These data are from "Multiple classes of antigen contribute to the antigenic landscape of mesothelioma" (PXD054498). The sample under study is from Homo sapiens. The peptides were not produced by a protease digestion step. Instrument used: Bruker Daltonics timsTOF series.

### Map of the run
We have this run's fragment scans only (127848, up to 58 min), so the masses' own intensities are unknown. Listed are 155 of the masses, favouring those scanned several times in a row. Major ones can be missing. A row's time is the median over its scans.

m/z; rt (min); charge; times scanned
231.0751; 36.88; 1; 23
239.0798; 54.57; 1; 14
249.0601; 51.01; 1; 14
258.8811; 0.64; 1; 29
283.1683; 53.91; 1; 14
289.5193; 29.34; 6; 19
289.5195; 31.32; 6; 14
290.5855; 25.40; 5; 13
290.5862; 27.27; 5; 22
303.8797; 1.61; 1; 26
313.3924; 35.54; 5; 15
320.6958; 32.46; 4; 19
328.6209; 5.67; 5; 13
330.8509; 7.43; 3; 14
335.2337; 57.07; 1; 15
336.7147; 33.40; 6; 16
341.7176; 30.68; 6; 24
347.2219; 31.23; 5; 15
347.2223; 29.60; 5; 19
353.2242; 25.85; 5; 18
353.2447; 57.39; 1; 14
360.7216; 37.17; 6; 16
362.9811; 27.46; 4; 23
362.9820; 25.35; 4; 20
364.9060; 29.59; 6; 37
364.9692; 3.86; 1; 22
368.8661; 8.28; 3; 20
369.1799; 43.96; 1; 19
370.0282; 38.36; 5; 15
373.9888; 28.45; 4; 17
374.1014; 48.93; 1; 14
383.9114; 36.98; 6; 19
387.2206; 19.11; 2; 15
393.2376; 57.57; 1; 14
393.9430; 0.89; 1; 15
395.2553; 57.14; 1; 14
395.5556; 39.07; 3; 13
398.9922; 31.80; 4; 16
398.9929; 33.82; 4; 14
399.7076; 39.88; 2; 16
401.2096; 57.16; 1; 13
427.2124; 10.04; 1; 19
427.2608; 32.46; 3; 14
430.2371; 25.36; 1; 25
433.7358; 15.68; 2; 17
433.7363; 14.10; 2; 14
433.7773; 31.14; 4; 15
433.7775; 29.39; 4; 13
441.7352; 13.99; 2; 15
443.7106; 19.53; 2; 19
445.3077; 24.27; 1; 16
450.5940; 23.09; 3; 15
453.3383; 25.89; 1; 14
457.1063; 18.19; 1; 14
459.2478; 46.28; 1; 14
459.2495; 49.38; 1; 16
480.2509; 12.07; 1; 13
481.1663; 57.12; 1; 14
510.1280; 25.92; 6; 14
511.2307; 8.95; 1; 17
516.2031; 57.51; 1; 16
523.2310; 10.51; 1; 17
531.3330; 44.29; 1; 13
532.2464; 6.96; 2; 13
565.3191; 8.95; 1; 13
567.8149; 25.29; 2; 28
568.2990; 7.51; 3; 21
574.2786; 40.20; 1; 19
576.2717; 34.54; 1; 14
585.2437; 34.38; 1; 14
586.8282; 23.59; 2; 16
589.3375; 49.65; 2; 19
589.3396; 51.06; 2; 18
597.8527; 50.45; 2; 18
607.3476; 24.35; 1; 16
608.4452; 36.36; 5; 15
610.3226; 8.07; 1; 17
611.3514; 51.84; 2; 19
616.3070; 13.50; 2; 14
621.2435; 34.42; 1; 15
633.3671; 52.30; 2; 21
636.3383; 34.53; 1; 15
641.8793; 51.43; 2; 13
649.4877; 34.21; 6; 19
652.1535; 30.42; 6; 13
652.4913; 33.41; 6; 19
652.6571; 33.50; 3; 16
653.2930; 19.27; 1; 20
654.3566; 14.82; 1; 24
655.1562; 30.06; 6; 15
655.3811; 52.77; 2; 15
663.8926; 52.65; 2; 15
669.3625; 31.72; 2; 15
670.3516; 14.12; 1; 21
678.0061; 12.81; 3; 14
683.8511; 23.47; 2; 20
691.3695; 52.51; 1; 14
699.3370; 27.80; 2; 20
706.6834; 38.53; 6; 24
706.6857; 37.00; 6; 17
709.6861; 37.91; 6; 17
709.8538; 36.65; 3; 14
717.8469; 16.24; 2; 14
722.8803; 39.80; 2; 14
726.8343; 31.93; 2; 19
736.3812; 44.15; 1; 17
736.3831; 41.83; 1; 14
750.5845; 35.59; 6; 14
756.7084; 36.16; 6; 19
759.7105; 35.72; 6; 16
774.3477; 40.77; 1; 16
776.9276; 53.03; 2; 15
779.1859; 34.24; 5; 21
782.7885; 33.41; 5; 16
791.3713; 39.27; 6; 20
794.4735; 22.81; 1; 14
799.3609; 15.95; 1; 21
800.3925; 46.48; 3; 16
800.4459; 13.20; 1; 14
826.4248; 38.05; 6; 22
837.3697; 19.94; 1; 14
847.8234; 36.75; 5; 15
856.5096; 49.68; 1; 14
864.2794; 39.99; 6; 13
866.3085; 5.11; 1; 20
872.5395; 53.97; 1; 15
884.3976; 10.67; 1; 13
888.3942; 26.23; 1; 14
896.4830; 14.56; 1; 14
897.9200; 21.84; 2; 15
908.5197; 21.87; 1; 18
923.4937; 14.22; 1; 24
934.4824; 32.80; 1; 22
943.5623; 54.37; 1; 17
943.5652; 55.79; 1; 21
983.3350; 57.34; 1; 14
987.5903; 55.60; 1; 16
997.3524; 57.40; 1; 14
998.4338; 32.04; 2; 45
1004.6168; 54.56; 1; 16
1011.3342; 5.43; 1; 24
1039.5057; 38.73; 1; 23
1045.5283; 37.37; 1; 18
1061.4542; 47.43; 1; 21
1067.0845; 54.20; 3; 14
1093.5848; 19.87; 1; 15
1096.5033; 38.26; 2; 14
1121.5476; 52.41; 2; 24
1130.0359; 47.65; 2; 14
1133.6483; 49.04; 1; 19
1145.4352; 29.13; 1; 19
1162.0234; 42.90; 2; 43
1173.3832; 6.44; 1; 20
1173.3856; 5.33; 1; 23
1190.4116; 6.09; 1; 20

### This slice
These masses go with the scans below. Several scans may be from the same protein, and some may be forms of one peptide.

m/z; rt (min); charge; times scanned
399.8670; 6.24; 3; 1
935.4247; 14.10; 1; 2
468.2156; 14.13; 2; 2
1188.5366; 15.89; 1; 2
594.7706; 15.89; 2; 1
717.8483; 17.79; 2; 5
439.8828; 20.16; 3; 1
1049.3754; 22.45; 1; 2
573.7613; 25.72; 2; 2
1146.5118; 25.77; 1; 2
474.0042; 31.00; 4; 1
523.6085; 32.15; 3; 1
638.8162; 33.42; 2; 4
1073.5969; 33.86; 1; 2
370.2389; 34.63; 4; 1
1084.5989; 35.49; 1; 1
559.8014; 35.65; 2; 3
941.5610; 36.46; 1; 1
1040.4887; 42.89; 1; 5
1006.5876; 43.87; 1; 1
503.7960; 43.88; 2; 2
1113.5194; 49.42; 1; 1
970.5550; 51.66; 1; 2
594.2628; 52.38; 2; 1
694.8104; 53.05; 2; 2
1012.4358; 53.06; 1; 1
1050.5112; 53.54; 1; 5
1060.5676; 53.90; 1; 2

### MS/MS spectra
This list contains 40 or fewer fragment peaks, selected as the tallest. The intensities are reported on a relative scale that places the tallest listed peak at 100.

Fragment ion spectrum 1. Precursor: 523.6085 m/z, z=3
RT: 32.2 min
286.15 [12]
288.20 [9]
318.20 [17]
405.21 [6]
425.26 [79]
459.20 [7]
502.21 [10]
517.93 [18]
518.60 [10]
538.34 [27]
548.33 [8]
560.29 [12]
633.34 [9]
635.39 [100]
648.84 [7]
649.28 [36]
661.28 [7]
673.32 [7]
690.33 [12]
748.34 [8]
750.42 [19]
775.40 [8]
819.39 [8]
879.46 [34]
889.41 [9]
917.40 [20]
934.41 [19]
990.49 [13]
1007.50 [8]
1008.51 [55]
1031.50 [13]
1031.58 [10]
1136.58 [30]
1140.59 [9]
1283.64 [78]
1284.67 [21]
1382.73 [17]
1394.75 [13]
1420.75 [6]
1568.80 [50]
Matched peaks: 635.39 (y5); 425.26 (y3); 1283.64 (y10); 1008.51 (y8); 1568.80 (precursor); 879.46 (y7); 1136.58 (y9); 538.34 (y4); 1284.67 (y10 13C); 917.40 (b7-NH3); 750.42 (y6); 934.41 (b7); 517.93 (precursor-NH3 3+); 1382.73 (y11); 318.20 (y5 2+); 1031.50 (b8); 990.49 (y8-H2O); 286.15 (b2); 690.33 (b5); 560.29 (y9-NH3 2+); 502.21 (int(KEED)); 288.20 (y2); 633.34 (y10-H2O 2+); 819.39 (b6); 459.20 (b7-NH3 2+); 673.32 (b5-NH3); 405.21 (a3)
Best match: WVFKEEDPIHLR - near certain
Source protein: Low affinity immunoglobulin gamma Fc region receptor III-B (FCGR3B, O75015) (or a close relative)

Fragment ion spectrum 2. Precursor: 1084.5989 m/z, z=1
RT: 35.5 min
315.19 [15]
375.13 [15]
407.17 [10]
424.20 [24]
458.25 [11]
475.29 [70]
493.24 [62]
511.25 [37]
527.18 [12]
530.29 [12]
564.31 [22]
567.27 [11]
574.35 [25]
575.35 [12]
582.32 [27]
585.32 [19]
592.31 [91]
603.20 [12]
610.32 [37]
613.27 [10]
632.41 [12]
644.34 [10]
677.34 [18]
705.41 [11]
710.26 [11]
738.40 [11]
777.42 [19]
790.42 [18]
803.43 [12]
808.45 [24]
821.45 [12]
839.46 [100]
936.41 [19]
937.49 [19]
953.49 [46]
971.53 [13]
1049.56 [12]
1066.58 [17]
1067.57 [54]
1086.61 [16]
Matched peaks: 839.46 (b7); 592.31 (b5-H2O); 475.29 (y4); 493.24 (b4-H2O); 1067.57 (precursor-NH3); 953.49 (b8); 610.32 (b5); 511.25 (b4); 582.32 (a5); 574.35 (y5); 808.45 (y7); 790.42 (y7-H2O); 1066.58 (precursor-H2O); 971.53 (y8); 575.35 (y5 13C); 821.45 (b7-H2O); 458.25 (y4-NH3); 738.40 (b6); 644.34 (y6-NH3)
Best match: LYFSVKTNI - near certain
Source protein: Low affinity immunoglobulin gamma Fc region receptor III-B (FCGR3B, O75015) (or a close relative)

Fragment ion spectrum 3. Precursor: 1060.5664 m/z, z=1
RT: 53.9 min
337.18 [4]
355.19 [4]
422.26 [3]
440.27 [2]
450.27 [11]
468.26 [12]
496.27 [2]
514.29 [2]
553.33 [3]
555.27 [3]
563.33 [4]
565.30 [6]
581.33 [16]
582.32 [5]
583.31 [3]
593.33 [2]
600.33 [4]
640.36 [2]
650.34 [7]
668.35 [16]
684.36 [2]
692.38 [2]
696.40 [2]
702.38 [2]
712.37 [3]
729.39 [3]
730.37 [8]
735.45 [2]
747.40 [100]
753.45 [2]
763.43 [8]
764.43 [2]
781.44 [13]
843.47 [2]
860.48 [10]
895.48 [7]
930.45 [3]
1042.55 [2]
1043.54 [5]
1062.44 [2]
Matched peaks: 747.40 (y7); 581.33 (b6); 668.35 (b7); 781.44 (b8); 860.48 (y8); 730.37 (y7-NH3); 763.43 (b8-H2O); 895.48 (b9); 650.34 (y6); 582.32 (int(PGLSIN)); 1043.54 (precursor-NH3); 355.19 (int(PGLS)); 553.33 (a6); 729.39 (y7-H2O); 753.45 (a8); 593.33 (y5); 1042.55 (precursor-H2O); 764.43 (b8-H2O 13C); 640.36 (a7)
Best match: AEIPGLSINF - near certain
Source protein: Peroxisomal multifunctional enzyme type 2 (HSD17B4, P51659)

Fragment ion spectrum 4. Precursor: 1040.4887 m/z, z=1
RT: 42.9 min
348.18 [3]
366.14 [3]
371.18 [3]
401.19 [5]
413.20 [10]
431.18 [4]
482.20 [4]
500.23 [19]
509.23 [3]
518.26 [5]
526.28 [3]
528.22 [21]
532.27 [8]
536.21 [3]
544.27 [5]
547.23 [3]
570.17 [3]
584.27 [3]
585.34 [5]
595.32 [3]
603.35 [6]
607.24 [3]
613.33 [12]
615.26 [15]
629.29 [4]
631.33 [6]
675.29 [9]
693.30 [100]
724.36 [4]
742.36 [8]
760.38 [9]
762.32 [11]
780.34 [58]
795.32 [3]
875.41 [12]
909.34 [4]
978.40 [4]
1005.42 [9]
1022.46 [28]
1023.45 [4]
Matched peaks: 693.30 (y6); 780.34 (y7); 528.22 (int(PSVED)); 613.33 (b6-H2O); 875.41 (b8); 762.32 (y7-H2O); 413.20 (int(PSVE)); 760.38 (b7); 675.29 (y6-H2O); 532.27 (b5); 631.33 (b6); 603.35 (a6); 371.18 (int(SPSV)); 509.23 (y4)
Best match: IFSPSVEDF - near certain
Source protein: Dolichyl-diphosphooligosaccharide--protein glycosyltransferase 48 kDa subunit (DDOST, P39656)

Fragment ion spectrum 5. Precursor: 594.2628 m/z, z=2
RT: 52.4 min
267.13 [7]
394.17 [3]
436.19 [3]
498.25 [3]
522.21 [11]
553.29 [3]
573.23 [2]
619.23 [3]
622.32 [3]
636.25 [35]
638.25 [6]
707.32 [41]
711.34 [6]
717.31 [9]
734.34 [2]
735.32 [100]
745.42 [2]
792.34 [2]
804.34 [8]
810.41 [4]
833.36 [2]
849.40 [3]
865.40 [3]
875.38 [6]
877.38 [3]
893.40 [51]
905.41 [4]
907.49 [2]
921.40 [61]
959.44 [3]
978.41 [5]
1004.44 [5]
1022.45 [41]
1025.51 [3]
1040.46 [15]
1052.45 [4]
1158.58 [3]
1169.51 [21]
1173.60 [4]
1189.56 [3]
Matched peaks: 735.32 (b6); 921.40 (b7); 893.40 (a7); 707.32 (a6); 1022.45 (b8); 636.25 (b5); 522.21 (b4); 717.31 (b6-H2O); 267.13 (y2); 1004.44 (b8-H2O); 619.23 (b5-NH3)
Best match: RFCDNVWTF - near certain
Source protein: Transcription initiation factor IIA subunit 2 (GTF2A2, P52657)

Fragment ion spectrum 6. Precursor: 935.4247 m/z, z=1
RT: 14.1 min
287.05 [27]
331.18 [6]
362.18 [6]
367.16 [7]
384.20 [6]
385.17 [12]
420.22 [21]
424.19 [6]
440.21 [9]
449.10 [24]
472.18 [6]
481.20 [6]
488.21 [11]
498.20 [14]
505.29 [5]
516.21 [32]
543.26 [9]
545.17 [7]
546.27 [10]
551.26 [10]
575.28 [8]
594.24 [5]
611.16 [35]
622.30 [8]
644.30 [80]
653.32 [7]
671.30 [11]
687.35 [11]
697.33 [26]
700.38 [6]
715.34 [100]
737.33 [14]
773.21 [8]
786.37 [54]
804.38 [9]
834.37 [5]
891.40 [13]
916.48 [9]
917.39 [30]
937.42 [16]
Matched peaks: 715.34 (b7); 644.30 (b6); 786.37 (b8); 516.21 (b5); 697.33 (b7-H2O); 420.22 (y4); 737.33 (y7); 498.20 (b5-H2O); 385.17 (b4); 687.35 (a7); 488.21 (a5); 551.26 (y5); 543.26 (int(PDAMK)); 622.30 (y6); 367.16 (b4-H2O); 331.18 (int(AMK)); 834.37 (y8)
Best match: TPDAMKAAM - near certain
Source protein: Ferritin light chain (FTL, P02792)

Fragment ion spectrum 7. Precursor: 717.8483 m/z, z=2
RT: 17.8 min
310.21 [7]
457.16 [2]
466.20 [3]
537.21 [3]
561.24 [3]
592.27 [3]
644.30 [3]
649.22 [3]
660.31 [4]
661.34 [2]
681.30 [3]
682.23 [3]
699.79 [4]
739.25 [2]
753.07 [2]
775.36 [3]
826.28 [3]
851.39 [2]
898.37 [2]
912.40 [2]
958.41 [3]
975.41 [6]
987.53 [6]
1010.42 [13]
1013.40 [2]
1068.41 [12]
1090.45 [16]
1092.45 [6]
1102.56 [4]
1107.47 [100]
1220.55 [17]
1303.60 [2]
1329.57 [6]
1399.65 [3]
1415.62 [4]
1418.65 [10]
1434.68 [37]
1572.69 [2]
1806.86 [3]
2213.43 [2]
Matched peaks: none made
Best match: no peptide assigned

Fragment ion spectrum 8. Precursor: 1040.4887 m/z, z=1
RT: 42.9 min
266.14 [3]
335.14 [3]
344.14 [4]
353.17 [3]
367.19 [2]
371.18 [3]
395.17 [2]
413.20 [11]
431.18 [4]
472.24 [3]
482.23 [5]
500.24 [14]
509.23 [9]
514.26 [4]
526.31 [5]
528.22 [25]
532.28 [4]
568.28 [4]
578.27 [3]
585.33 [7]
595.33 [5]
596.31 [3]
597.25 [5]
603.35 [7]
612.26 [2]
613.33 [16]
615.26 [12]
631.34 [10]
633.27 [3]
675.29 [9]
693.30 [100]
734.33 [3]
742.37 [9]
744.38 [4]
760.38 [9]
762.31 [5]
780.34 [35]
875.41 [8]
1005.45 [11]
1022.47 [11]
Same precursor as scan 4 and at about the same time. Recurring here: scan 4's b5, b6, b7, b8, y4, y6 and y7.
Matched peaks: 693.30 (y6); 780.34 (y7); 528.22 (int(PSVED)); 613.33 (b6-H2O); 1022.47 (precursor-H2O); 413.20 (int(PSVE)); 631.34 (b6); 675.29 (y6-H2O); 760.38 (b7); 742.37 (b7-H2O); 509.23 (y4); 875.41 (b8); 603.35 (a6); 762.31 (y7-H2O); 344.14 (int(VED)); 514.26 (b5-H2O); 532.28 (b5); 431.18 (int(SVED)); 371.18 (int(SPSV))
Best match: IFSPSVEDF - near certain
Source protein: Dolichyl-diphosphooligosaccharide--protein glycosyltransferase 48 kDa subunit (DDOST, P39656)

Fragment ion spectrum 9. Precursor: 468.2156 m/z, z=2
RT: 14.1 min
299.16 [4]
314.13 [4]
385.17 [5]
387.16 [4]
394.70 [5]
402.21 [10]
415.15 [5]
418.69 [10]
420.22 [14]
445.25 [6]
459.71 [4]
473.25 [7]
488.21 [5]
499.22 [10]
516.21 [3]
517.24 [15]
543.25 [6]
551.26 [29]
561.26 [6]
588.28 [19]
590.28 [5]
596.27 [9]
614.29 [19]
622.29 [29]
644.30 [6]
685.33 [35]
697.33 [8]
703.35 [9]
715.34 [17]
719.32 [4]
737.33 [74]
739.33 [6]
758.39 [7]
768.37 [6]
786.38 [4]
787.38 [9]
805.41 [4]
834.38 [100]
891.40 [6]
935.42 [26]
The same neutral mass as scan 6, in a different charge state and at about the same time. The peaks in common include scan 6's b6, b7, b8, y4, y5, y6, y7 and y8.
Matched peaks: 834.38 (y8); 737.33 (y7); 622.29 (y6); 551.26 (y5); 935.42 (precursor); 614.29 (int(PDAMKA)); 715.34 (b7); 420.22 (y4); 402.21 (y4-H2O); 697.33 (b7-H2O); 758.39 (a8); 543.25 (int(PDAMK)); 768.37 (b8-H2O); 644.30 (b6); 385.17 (b4); 488.21 (a5); 719.32 (y7-H2O); 786.38 (b8); 314.13 (b3); 516.21 (b5)
Best match: TPDAMKAAM - near certain
Source protein: Ferritin light chain (FTL, P02792)

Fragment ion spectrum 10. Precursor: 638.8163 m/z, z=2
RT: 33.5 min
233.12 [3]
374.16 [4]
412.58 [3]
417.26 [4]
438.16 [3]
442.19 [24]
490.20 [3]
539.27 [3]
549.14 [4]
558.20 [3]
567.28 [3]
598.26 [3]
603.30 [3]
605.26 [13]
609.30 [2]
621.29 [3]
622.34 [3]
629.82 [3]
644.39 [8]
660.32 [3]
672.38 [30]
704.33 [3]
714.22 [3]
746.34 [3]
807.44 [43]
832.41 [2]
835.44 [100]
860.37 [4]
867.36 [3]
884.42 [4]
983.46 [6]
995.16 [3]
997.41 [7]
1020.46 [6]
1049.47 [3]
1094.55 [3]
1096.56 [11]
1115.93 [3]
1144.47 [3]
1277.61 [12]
Matched peaks: 835.44 (b7); 807.44 (a7); 672.38 (b6); 442.19 (y3); 605.26 (y4); 644.39 (a6); 860.37 (y7); 417.26 (b3); 539.27 (b9-H2O 2+); 629.82 (precursor-H2O 2+)
Best match: RFIPSAYPYY - very likely
Source protein: Dolichyl-diphosphooligosaccharide--protein glycosyltransferase 48 kDa subunit (DDOST, P39656)

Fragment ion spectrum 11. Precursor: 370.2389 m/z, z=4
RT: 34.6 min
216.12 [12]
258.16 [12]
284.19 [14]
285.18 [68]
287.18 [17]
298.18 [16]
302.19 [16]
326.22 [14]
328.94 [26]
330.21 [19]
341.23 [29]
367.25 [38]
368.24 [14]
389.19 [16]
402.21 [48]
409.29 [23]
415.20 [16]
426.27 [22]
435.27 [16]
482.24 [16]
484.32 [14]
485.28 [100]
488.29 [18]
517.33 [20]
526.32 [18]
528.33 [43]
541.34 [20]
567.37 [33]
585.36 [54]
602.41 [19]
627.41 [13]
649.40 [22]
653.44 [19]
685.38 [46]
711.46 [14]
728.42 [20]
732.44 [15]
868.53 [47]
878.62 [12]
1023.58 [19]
Matched peaks: none made
Best match: unidentified

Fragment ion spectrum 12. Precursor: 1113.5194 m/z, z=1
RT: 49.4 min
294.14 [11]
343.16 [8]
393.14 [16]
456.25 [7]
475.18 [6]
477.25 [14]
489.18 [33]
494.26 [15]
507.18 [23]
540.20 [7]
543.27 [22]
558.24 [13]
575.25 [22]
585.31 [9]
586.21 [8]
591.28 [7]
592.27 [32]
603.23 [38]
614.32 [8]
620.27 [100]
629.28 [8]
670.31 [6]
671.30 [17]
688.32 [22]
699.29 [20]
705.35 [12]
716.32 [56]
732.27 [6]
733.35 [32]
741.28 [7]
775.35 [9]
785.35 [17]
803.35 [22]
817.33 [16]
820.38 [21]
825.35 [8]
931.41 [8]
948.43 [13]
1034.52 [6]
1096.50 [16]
Matched peaks: 620.27 (b5); 716.32 (b6-NH3); 603.23 (b5-NH3); 592.27 (a5); 733.35 (b6); 507.18 (b4); 803.35 (b7-NH3); 820.38 (b7); 1096.50 (precursor-NH3); 393.14 (b3); 494.26 (y4); 948.43 (b8); 705.35 (a6); 294.14 (y2); 931.41 (b8-NH3); 343.16 (int(DNL))
Best match: NYDNLLSQF - near certain
Source protein: 3-phosphoinositide-dependent protein kinase 1 (PDPK1, O15530)

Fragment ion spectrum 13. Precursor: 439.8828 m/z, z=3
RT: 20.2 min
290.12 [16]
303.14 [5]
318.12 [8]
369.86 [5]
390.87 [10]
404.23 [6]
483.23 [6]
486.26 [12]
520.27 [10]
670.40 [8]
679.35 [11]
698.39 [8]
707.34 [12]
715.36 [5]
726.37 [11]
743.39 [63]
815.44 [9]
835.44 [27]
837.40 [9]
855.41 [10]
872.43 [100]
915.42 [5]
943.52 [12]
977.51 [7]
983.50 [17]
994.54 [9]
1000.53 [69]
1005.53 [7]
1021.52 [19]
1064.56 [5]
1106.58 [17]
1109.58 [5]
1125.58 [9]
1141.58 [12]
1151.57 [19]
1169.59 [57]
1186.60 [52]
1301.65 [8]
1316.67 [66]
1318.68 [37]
Matched peaks: 872.43 (y7); 1000.53 (y8); 743.39 (y6); 1169.59 (y9-NH3); 1186.60 (y9); 983.50 (y8-NH3); 290.12 (a2); 726.37 (y6-NH3); 855.41 (y7-NH3); 318.12 (b2); 303.14 (y2)
Best match: MWKEGNRIHF - near certain
Source protein: Peroxisomal multifunctional enzyme type 2 (HSD17B4, P51659)

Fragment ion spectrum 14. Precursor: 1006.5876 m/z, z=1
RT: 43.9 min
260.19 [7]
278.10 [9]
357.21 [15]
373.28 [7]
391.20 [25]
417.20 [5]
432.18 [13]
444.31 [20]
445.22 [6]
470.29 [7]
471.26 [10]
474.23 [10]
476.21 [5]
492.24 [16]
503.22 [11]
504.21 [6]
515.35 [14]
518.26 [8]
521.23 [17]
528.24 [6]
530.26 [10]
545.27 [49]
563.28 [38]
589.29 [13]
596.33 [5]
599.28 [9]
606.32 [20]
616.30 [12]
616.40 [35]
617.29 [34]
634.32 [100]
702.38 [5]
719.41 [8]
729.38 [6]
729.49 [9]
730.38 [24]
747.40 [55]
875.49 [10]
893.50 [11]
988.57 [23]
Matched peaks: 634.32 (b6); 747.40 (b7); 545.27 (b5-H2O); 563.28 (b5); 616.40 (y6); 617.29 (b6-NH3); 391.20 (b3); 730.38 (b7-NH3); 988.57 (precursor-H2O); 444.31 (y4); 606.32 (a6); 492.24 (b4); 357.21 (int(ITAA)); 515.35 (y5); 616.30 (b6-H2O); 875.49 (b8); 474.23 (b4-H2O); 729.49 (y7); 719.41 (a7); 373.28 (y3); 260.19 (y2); 729.38 (b7-H2O)
Best match: NYITAALKL - near certain
Source protein: Probable E3 ubiquitin-protein ligase HERC3 (HERC3, Q15034)

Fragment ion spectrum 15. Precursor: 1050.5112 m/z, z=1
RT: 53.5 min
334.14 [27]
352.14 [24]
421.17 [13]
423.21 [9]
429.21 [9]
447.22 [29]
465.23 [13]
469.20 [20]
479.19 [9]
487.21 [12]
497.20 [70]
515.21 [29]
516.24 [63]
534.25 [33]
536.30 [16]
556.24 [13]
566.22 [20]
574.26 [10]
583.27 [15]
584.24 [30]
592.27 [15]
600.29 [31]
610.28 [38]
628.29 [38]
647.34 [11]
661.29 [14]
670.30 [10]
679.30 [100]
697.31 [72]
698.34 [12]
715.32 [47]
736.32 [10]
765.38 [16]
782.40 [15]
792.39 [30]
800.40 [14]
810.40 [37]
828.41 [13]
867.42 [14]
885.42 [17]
Matched peaks: 697.31 (b6-H2O); 497.20 (b4-H2O); 715.32 (b6); 628.29 (b5); 610.28 (b5-H2O); 810.40 (b7-H2O); 600.29 (a5); 515.21 (b4); 352.14 (b3); 885.42 (b8); 536.30 (y5); 782.40 (y7-H2O); 800.40 (y7); 867.42 (b8-H2O); 465.23 (int(TYLS)); 828.41 (b7); 487.21 (a4); 423.21 (y4)
Best match: SYTYLSLGF - near certain
Source protein: Ferritin light chain (FTL, P02792)

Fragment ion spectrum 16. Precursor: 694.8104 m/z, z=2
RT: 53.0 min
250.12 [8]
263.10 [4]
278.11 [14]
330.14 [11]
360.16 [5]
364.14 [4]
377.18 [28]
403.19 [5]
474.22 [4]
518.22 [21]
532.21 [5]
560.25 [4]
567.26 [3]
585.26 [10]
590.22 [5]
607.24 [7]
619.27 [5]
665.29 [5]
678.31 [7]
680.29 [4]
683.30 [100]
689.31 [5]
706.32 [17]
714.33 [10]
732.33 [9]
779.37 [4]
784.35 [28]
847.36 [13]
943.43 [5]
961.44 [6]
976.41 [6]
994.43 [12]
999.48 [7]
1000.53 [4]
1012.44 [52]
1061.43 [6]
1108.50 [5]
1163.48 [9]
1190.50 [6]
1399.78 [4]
Matched peaks: 683.30 (y6); 1012.44 (y9); 377.18 (b3); 784.35 (y7); 518.22 (int(PGTFD)); 706.32 (b6); 278.11 (b2); 994.43 (y9-H2O); 330.14 (int(PMT)); 585.26 (int(PMTPGT)); 250.12 (a2); 961.44 (b9); 943.43 (b9-H2O); 403.19 (int(PGTF)); 360.16 (b3-NH3); 1108.50 (b10); 665.29 (y6-H2O); 474.22 (b4); 263.10 (y2-H2O)
Best match: NYVPMTPGTFDF - near certain
Source protein: GRB2-associated-binding protein 1 (GAB1, Q13480)

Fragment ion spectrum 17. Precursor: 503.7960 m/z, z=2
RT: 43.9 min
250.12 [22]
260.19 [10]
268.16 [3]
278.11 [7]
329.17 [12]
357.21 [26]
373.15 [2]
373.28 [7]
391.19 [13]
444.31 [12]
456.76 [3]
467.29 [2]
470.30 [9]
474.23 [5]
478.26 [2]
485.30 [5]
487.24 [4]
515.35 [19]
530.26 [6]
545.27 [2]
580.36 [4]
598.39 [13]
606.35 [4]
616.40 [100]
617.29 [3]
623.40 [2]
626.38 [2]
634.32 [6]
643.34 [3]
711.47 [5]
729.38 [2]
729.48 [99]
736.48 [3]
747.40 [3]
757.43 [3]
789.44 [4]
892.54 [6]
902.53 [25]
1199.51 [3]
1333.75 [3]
The same neutral mass as scan 14, in a different charge state and at about the same time. Shared peaks include that scan's b6, b7, y2, y3, y4, y5, y6 and y7.
Matched peaks: 616.40 (y6); 729.48 (y7); 357.21 (int(ITAA)); 250.12 (a2); 515.35 (y5); 598.39 (y6-H2O); 391.19 (b3); 444.31 (y4); 260.19 (y2); 278.11 (b2); 373.28 (y3); 892.54 (y8); 634.32 (b6); 474.23 (b4-H2O); 711.47 (y7-H2O); 617.29 (b6-NH3); 747.40 (b7); 545.27 (b5-H2O); 729.38 (b7-H2O)
Best match: NYITAALKL - near certain
Source protein: Probable E3 ubiquitin-protein ligase HERC3 (HERC3, Q15034)

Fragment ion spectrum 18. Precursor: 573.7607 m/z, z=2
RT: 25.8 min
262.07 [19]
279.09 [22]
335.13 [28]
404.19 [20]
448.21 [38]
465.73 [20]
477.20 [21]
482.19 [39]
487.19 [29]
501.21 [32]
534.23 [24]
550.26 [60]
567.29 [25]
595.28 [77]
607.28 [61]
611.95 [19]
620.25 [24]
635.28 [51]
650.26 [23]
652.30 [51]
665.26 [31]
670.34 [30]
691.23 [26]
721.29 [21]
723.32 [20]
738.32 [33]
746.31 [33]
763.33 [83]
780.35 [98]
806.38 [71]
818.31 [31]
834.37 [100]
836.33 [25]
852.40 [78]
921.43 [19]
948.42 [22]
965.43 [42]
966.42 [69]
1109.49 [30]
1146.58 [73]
Matched peaks: 834.37 (b8-NH3); 780.35 (b7); 763.33 (b7-NH3); 595.28 (b5); 635.28 (b6-NH3); 652.30 (b6); 965.43 (b9); 482.19 (int(YGNF)); 448.21 (b4); 335.13 (int(YGN)); 567.29 (a5); 279.09 (y2-NH3); 948.42 (b9-NH3); 477.20 (y4-H2O); 404.19 (int(FGQA))
Best match: IYGNFGQANY - near certain
Source protein: Peroxisomal multifunctional enzyme type 2 (HSD17B4, P51659)

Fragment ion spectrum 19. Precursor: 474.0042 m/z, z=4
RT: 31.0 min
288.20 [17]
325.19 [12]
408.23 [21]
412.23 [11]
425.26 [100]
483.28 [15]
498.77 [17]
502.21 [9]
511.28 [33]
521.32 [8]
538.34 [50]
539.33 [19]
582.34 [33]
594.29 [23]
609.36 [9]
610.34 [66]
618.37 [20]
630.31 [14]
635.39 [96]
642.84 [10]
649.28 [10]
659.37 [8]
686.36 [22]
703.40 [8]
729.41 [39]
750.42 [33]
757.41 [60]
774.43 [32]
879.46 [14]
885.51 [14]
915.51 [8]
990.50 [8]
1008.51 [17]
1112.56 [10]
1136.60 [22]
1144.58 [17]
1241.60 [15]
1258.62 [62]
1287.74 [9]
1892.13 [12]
Relative to scan 1, the neutral mass is about 324.18 Da heavier. Shared peaks include that scan's y2, y3, y4, y5, y6, y7, y8 and y9. Moved by the same mass: scan 1's b2 to 610.34 (b5 here), b7 to 1258.62 (b10 here).
Matched peaks: 425.26 (y3); 635.39 (y5); 610.34 (b5); 1258.62 (b10); 757.41 (b6); 538.34 (y4); 729.41 (a6); 750.42 (y6); 582.34 (a5); 511.28 (b4); 1136.60 (y9); 408.23 (y3-NH3); 618.37 (y5-NH3); 498.77 (b8-H2O 2+); 288.20 (y2); 1008.51 (y8); 483.28 (a4); 1241.60 (b10-NH3); 885.51 (b7); 879.46 (y7); 325.19 (b3); 502.21 (int(KEED)); 990.50 (y8-H2O); 521.32 (y4-NH3)
Best match: APRWVFKEEDPIHLR - near certain
Source protein: Low affinity immunoglobulin gamma Fc region receptor III-B (FCGR3B, O75015) (or a close relative)

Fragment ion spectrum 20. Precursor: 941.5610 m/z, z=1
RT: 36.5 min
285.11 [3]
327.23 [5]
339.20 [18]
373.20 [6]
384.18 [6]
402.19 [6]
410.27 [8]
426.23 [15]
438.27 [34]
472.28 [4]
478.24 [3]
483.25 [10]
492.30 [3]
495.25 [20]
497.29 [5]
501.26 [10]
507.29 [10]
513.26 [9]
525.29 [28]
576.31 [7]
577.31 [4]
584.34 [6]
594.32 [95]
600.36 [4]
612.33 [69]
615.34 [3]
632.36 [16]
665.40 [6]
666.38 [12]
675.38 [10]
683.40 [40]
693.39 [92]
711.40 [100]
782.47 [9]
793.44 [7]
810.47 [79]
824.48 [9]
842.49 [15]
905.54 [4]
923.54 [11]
Matched peaks: 711.40 (b7); 594.32 (b6-H2O); 693.39 (b7-H2O); 810.47 (b8); 612.33 (b6); 683.40 (a7); 438.27 (b4); 525.29 (b5); 339.20 (int(PIQ)); 632.36 (y6); 842.49 (y8); 426.23 (int(PIQS)); 923.54 (precursor-H2O); 507.29 (b5-H2O); 782.47 (a8); 824.48 (y8-H2O); 513.26 (int(PIQSS)); 410.27 (a4); 793.44 (b8-NH3); 584.34 (a6); 373.20 (int(SSVV)); 402.19 (int(QSSV))
Best match: VPIQSSVVL - near certain
Source protein: 3-phosphoinositide-dependent protein kinase 1 (PDPK1, O15530)

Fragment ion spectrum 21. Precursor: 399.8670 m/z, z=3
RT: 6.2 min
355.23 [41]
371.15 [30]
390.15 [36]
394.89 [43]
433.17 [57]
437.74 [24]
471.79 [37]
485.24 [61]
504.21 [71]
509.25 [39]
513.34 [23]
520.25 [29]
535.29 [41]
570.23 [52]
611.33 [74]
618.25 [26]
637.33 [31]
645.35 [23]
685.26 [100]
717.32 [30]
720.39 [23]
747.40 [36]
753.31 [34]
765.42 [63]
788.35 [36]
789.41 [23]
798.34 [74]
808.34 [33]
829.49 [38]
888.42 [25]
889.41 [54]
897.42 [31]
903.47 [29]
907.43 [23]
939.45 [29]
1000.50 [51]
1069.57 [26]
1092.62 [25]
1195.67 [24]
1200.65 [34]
Matched peaks: 685.26 (y5); 798.34 (y6); 611.33 (b6-NH3); 765.42 (b7); 433.17 (y3); 570.23 (y4); 747.40 (b7-H2O); 390.15 (int(DHH)); 897.42 (y7); 513.34 (b5)
Best match: KTAVIDHHNY - near certain
Source protein: Dolichyl-diphosphooligosaccharide--protein glycosyltransferase 48 kDa subunit (DDOST, P39656)

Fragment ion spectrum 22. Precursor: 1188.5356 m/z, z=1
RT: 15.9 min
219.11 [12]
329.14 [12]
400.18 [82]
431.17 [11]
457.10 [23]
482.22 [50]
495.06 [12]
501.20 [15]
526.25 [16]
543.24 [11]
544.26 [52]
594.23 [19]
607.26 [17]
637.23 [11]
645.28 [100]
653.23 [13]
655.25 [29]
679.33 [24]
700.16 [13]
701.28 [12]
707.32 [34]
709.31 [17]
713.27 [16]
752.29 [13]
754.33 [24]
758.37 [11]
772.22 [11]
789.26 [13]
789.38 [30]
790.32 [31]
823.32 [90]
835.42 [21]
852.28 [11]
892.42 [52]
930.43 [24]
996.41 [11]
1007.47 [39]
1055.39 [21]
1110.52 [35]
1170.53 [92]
Matched peaks: 645.28 (y5); 1170.53 (precursor-H2O); 544.26 (b5); 892.42 (b8); 482.22 (y4); 1007.47 (b9); 707.32 (b6); 679.33 (a6); 930.43 (y8); 835.42 (b7); 526.25 (b5-H2O); 431.17 (b4); 758.37 (y6)
Best match: EETAIYKGDY - near certain
Source protein: Probable E3 ubiquitin-protein ligase HERC3 (HERC3, Q15034)

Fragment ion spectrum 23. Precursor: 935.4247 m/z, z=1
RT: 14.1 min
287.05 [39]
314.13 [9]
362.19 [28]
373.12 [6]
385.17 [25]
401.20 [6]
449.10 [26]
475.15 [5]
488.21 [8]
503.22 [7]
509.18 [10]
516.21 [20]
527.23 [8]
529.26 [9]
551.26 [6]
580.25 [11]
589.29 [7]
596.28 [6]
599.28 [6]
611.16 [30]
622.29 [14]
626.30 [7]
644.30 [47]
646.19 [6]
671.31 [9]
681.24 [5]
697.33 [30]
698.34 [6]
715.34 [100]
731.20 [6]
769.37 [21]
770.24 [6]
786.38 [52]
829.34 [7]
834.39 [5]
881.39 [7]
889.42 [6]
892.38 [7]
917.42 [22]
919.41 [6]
Same precursor as scan 6 and at about the same time. The peaks in common include that scan's b4, b5, b6, b7, b8, y5, y6 and y8.
Matched peaks: 715.34 (b7); 786.38 (b8); 644.30 (b6); 697.33 (b7-H2O); 385.17 (b4); 917.42 (precursor-H2O); 769.37 (b8-NH3); 516.21 (b5); 622.29 (y6); 314.13 (b3); 488.21 (a5); 626.30 (b6-H2O); 698.34 (b7-H2O 13C); 551.26 (y5); 834.39 (y8)
Best match: TPDAMKAAM - near certain
Source protein: Ferritin light chain (FTL, P02792)

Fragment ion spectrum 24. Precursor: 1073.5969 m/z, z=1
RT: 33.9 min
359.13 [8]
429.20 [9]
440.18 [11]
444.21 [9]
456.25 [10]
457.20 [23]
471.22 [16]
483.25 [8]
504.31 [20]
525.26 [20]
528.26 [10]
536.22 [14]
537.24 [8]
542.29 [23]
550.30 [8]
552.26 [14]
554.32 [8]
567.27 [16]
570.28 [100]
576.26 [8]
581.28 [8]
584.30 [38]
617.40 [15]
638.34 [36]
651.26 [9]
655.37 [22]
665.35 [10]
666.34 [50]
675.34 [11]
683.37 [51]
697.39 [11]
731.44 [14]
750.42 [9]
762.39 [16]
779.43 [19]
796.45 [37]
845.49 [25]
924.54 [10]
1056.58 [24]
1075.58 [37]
Matched peaks: 570.28 (b5); 683.37 (b6); 666.34 (b6-NH3); 796.45 (b7); 845.49 (y7); 1056.58 (precursor-NH3); 542.29 (a5); 457.20 (b4); 655.37 (a6); 504.31 (y4); 779.43 (b7-NH3); 471.22 (int(ENNL)); 617.40 (y5); 731.44 (y6); 440.18 (b4-NH3); 924.54 (b8); 665.35 (b6-H2O); 429.20 (a4)
Best match: VENNLILKM - near certain
Source protein: 3-phosphoinositide-dependent protein kinase 1 (PDPK1, O15530)

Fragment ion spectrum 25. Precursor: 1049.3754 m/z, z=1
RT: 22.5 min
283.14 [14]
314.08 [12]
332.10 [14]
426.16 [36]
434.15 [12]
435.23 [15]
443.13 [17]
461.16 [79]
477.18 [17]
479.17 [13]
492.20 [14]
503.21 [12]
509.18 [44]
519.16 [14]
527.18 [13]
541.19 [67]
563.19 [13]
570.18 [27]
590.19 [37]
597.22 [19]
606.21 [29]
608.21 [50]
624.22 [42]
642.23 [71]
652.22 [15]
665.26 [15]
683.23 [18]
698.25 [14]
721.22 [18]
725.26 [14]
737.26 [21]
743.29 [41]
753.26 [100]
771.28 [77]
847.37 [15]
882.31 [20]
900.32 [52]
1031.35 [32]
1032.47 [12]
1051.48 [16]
Matched peaks: 753.26 (b6-H2O); 771.28 (b6); 642.23 (b5); 541.19 (b4); 900.32 (b7); 509.18 (y4); 624.22 (y5); 743.29 (a6); 426.16 (b3); 1031.35 (precursor-H2O); 606.21 (y5-H2O); 882.31 (b7-H2O); 721.22 (y6-H2O); 283.14 (a2); 479.17 (int(FDDT))
Best match: YFDDTEEM - very likely
Source protein: Beta/gamma crystallin domain-containing protein 1 (CRYBG1, Q9Y4K1)

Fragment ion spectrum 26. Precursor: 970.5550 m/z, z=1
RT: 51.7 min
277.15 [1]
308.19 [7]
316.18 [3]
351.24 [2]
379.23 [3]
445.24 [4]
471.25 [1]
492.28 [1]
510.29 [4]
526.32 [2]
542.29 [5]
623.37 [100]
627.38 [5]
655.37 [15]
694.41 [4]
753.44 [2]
Matched peaks: 623.37 (y6); 655.37 (b6); 308.19 (int(PPL)); 627.38 (a6); 542.29 (b5); 694.41 (y7); 445.24 (b4); 316.18 (y3); 379.23 (int(APPL)); 526.32 (y5); 492.28 (int(PPLPS)); 277.15 (b2)
Best match: IYAPPLPSL - near certain
Source protein: A-kinase anchor protein 1, mitochondrial (AKAP1, Q92667)

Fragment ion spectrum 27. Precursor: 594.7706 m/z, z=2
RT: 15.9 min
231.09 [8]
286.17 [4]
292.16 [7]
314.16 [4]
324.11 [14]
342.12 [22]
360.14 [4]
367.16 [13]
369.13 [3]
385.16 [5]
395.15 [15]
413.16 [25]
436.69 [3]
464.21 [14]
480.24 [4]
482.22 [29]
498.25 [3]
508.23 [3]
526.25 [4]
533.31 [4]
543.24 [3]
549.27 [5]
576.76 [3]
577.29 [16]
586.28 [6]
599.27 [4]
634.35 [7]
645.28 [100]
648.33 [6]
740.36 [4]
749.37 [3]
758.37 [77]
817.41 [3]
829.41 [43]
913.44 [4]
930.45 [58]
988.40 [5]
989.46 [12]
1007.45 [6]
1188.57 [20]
The same neutral mass as scan 22, in a different charge state and at about the same time. Recurring here: scan 22's b9, y4, y5, y6 and y8.
Matched peaks: 645.28 (y5); 758.37 (y6); 930.45 (y8); 829.41 (y7); 482.22 (y4); 413.16 (b4-H2O); 342.12 (b3-H2O); 464.21 (y4-H2O); 989.46 (b9-H2O); 231.09 (a2); 1007.45 (b9); 286.17 (int(TAI)); 360.14 (b3); 740.36 (y6-H2O); 526.25 (b5-H2O); 817.41 (b7-H2O)
Best match: EETAIYKGDY - near certain
Source protein: Probable E3 ubiquitin-protein ligase HERC3 (HERC3, Q15034)

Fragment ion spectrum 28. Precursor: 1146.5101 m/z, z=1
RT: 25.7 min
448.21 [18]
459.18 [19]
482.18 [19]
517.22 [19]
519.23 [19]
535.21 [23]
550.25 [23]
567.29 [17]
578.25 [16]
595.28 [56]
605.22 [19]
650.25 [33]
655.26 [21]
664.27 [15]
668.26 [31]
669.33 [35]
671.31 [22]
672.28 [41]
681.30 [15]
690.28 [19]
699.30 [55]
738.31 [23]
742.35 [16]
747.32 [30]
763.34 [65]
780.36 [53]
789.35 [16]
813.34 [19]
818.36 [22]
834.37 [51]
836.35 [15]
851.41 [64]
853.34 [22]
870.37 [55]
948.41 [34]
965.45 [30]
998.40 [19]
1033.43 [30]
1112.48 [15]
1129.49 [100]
Same neutral mass as scan 18, in a different charge state and at about the same time. Shared peaks include that scan's b4, b5, b7 and b9.
Matched peaks: 1129.49 (precursor-NH3); 763.34 (b7-NH3); 851.41 (b8); 595.28 (b5); 870.37 (y8); 699.30 (y6); 780.36 (b7); 834.37 (b8-NH3); 948.41 (b9-NH3); 1033.43 (y9); 965.45 (b9); 535.21 (y5-NH3); 853.34 (y8-NH3); 813.34 (y7); 448.21 (b4); 567.29 (a5); 578.25 (b5-NH3)
Best match: IYGNFGQANY - near certain
Source protein: Peroxisomal multifunctional enzyme type 2 (HSD17B4, P51659)

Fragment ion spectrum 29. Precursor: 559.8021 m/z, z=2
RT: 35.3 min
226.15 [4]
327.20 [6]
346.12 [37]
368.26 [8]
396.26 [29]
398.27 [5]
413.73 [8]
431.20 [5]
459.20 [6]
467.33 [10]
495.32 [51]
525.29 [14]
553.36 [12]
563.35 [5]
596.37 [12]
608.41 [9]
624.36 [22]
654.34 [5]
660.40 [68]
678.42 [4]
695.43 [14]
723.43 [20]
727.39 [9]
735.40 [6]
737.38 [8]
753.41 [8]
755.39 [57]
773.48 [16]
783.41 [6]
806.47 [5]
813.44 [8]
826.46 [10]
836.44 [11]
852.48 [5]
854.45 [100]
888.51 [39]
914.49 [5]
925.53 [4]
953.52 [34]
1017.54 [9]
Matched peaks: 854.45 (b8); 660.40 (y6); 755.39 (b7); 495.32 (int(PKAVV)); 888.51 (y8); 346.12 (b3); 953.52 (b9); 396.26 (int(PKAV)); 773.48 (y7); 836.44 (b8-H2O); 826.46 (a8); 727.39 (a7); 1017.54 (y9); 737.38 (b7-H2O); 459.20 (b4); 398.27 (int(KAVV)); 563.35 (y5); 431.20 (a4); 226.15 (int(PK)); 925.53 (a9)
Best match: TEDLPKAVVF - near certain
Source protein: Low affinity immunoglobulin gamma Fc region receptor III-B (FCGR3B, O75015) (or a close relative)

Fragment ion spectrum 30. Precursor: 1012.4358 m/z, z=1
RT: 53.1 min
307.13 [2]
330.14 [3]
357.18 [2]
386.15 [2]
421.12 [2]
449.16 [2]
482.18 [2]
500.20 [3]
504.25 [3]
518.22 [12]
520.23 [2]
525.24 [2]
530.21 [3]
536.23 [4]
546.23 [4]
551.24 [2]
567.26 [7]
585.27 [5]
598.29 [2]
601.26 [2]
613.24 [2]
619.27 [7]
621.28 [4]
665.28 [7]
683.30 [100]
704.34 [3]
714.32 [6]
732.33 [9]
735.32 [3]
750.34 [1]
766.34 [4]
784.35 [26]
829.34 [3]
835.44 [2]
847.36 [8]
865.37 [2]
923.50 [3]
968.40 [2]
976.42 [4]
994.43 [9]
Compared with scan 16, the neutral mass is about 376.18 Da lighter. The peaks in common include scan 16's y6 and y7. Shifted by that mass: scan 16's b6 to 330.14 (b3 here), b9 to 585.27 (b6 here), b10 to 732.33 (b7 here).
Matched peaks: 683.30 (y6); 784.35 (y7); 518.22 (int(PGTFD)); 732.33 (b7); 994.43 (precursor-H2O); 847.36 (b8); 665.28 (y6-H2O); 567.26 (b6-H2O); 714.32 (b7-H2O); 585.27 (b6); 766.34 (y7-H2O); 330.14 (b3); 704.34 (a7); 829.34 (b8-H2O)
Best match: PMTPGTFDF - near certain
Source protein: GRB2-associated-binding protein 1 (GAB1, Q13480)

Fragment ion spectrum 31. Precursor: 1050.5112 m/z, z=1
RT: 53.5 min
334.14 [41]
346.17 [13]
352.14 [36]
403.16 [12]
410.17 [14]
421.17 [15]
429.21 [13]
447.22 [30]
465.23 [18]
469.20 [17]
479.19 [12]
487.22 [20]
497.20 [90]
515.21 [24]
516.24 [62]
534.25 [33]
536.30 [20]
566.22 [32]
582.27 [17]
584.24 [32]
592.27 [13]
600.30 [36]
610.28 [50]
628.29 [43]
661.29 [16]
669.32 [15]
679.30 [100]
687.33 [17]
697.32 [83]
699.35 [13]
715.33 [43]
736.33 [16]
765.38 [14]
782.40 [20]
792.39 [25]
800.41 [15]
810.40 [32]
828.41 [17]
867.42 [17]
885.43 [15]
Same precursor as scan 15 and at about the same time. Recurring here: scan 15's b3, b4, b5, b6, b7, b8, y5 and y7.
Matched peaks: 497.20 (b4-H2O); 697.32 (b6-H2O); 610.28 (b5-H2O); 628.29 (b5); 715.33 (b6); 352.14 (b3); 600.30 (a5); 810.40 (b7-H2O); 515.21 (b4); 487.22 (a4); 536.30 (y5); 782.40 (y7-H2O); 465.23 (int(TYLS)); 867.42 (b8-H2O); 687.33 (a6); 828.41 (b7); 800.41 (y7); 885.43 (b8)
Best match: SYTYLSLGF - near certain
Source protein: Ferritin light chain (FTL, P02792)

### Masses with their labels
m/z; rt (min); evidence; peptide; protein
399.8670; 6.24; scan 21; KTAVIDHHNY; DDOST
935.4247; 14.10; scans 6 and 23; TPDAMKAAM; FTL
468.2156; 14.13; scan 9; TPDAMKAAM; FTL
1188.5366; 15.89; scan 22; EETAIYKGDY; HERC3
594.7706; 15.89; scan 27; EETAIYKGDY; HERC3
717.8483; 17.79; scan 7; unknown; -
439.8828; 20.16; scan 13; MWKEGNRIHF; HSD17B4
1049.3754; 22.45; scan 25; YFDDTEEM; CRYBG1
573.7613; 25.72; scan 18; IYGNFGQANY; HSD17B4
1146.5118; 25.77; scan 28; IYGNFGQANY; HSD17B4
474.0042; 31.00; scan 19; APRWVFKEEDPIHLR; FCGR3B (or a close relative)
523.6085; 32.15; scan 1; WVFKEEDPIHLR; FCGR3B (or a close relative)
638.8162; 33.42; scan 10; RFIPSAYPYY; DDOST
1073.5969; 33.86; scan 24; VENNLILKM; PDPK1
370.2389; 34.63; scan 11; unknown; -
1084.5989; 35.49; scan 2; LYFSVKTNI; FCGR3B (or a close relative)
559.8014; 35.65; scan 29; TEDLPKAVVF; FCGR3B (or a close relative)
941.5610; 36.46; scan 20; VPIQSSVVL; PDPK1
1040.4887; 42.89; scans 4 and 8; IFSPSVEDF; DDOST
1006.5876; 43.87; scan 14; NYITAALKL; HERC3
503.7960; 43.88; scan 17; NYITAALKL; HERC3
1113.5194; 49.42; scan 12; NYDNLLSQF; PDPK1
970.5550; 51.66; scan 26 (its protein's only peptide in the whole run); IYAPPLPSL; AKAP1 (rests on one peptide)
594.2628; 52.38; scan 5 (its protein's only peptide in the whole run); RFCDNVWTF; GTF2A2 (rests on one peptide)
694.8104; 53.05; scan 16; NYVPMTPGTFDF; GAB1
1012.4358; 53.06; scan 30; PMTPGTFDF; GAB1
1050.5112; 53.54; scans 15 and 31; SYTYLSLGF; FTL
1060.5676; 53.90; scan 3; AEIPGLSINF; HSD17B4

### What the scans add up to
- Scans 1, 2, 19 and 29: 4 peptides of Low affinity immunoglobulin gamma Fc region receptor III-B (FCGR3B, O75015). These scans cover residues 20-29, 113-127 and 225-233 of its 233 residues. Each could also come from a close relative.
- Scans 3, 13, 18 and 28: 3 peptides of Peroxisomal multifunctional enzyme type 2 (HSD17B4, P51659). These scans cover residues 155-164, 392-401 and 577-586 of its 736 residues.
- Scans 4, 8, 10 and 21: 3 peptides of Dolichyl-diphosphooligosaccharide--protein glycosyltransferase 48 kDa subunit (DDOST, P39656). These scans cover residues 99-107, 153-162 and 420-429 of its 456 residues.
- Scans 6, 9, 15, 23 and 31: 2 peptides of Ferritin light chain (FTL, P02792). These scans cover residues 28-36 and 93-101 of its 175 residues.
- Scans 12, 20 and 24: 3 peptides of 3-phosphoinositide-dependent protein kinase 1 (PDPK1, O15530). These scans cover residues 12-20, 375-383 and 452-460 of its 556 residues.
- Scans 14, 17, 22 and 27: 2 peptides of Probable E3 ubiquitin-protein ligase HERC3 (HERC3, Q15034). These scans cover residues 585-593 and 946-955 of its 1050 residues.
- Scans 16 and 30: 2 peptides of GRB2-associated-binding protein 1 (GAB1, Q13480). These scans cover residues 471-482 of its 694 residues.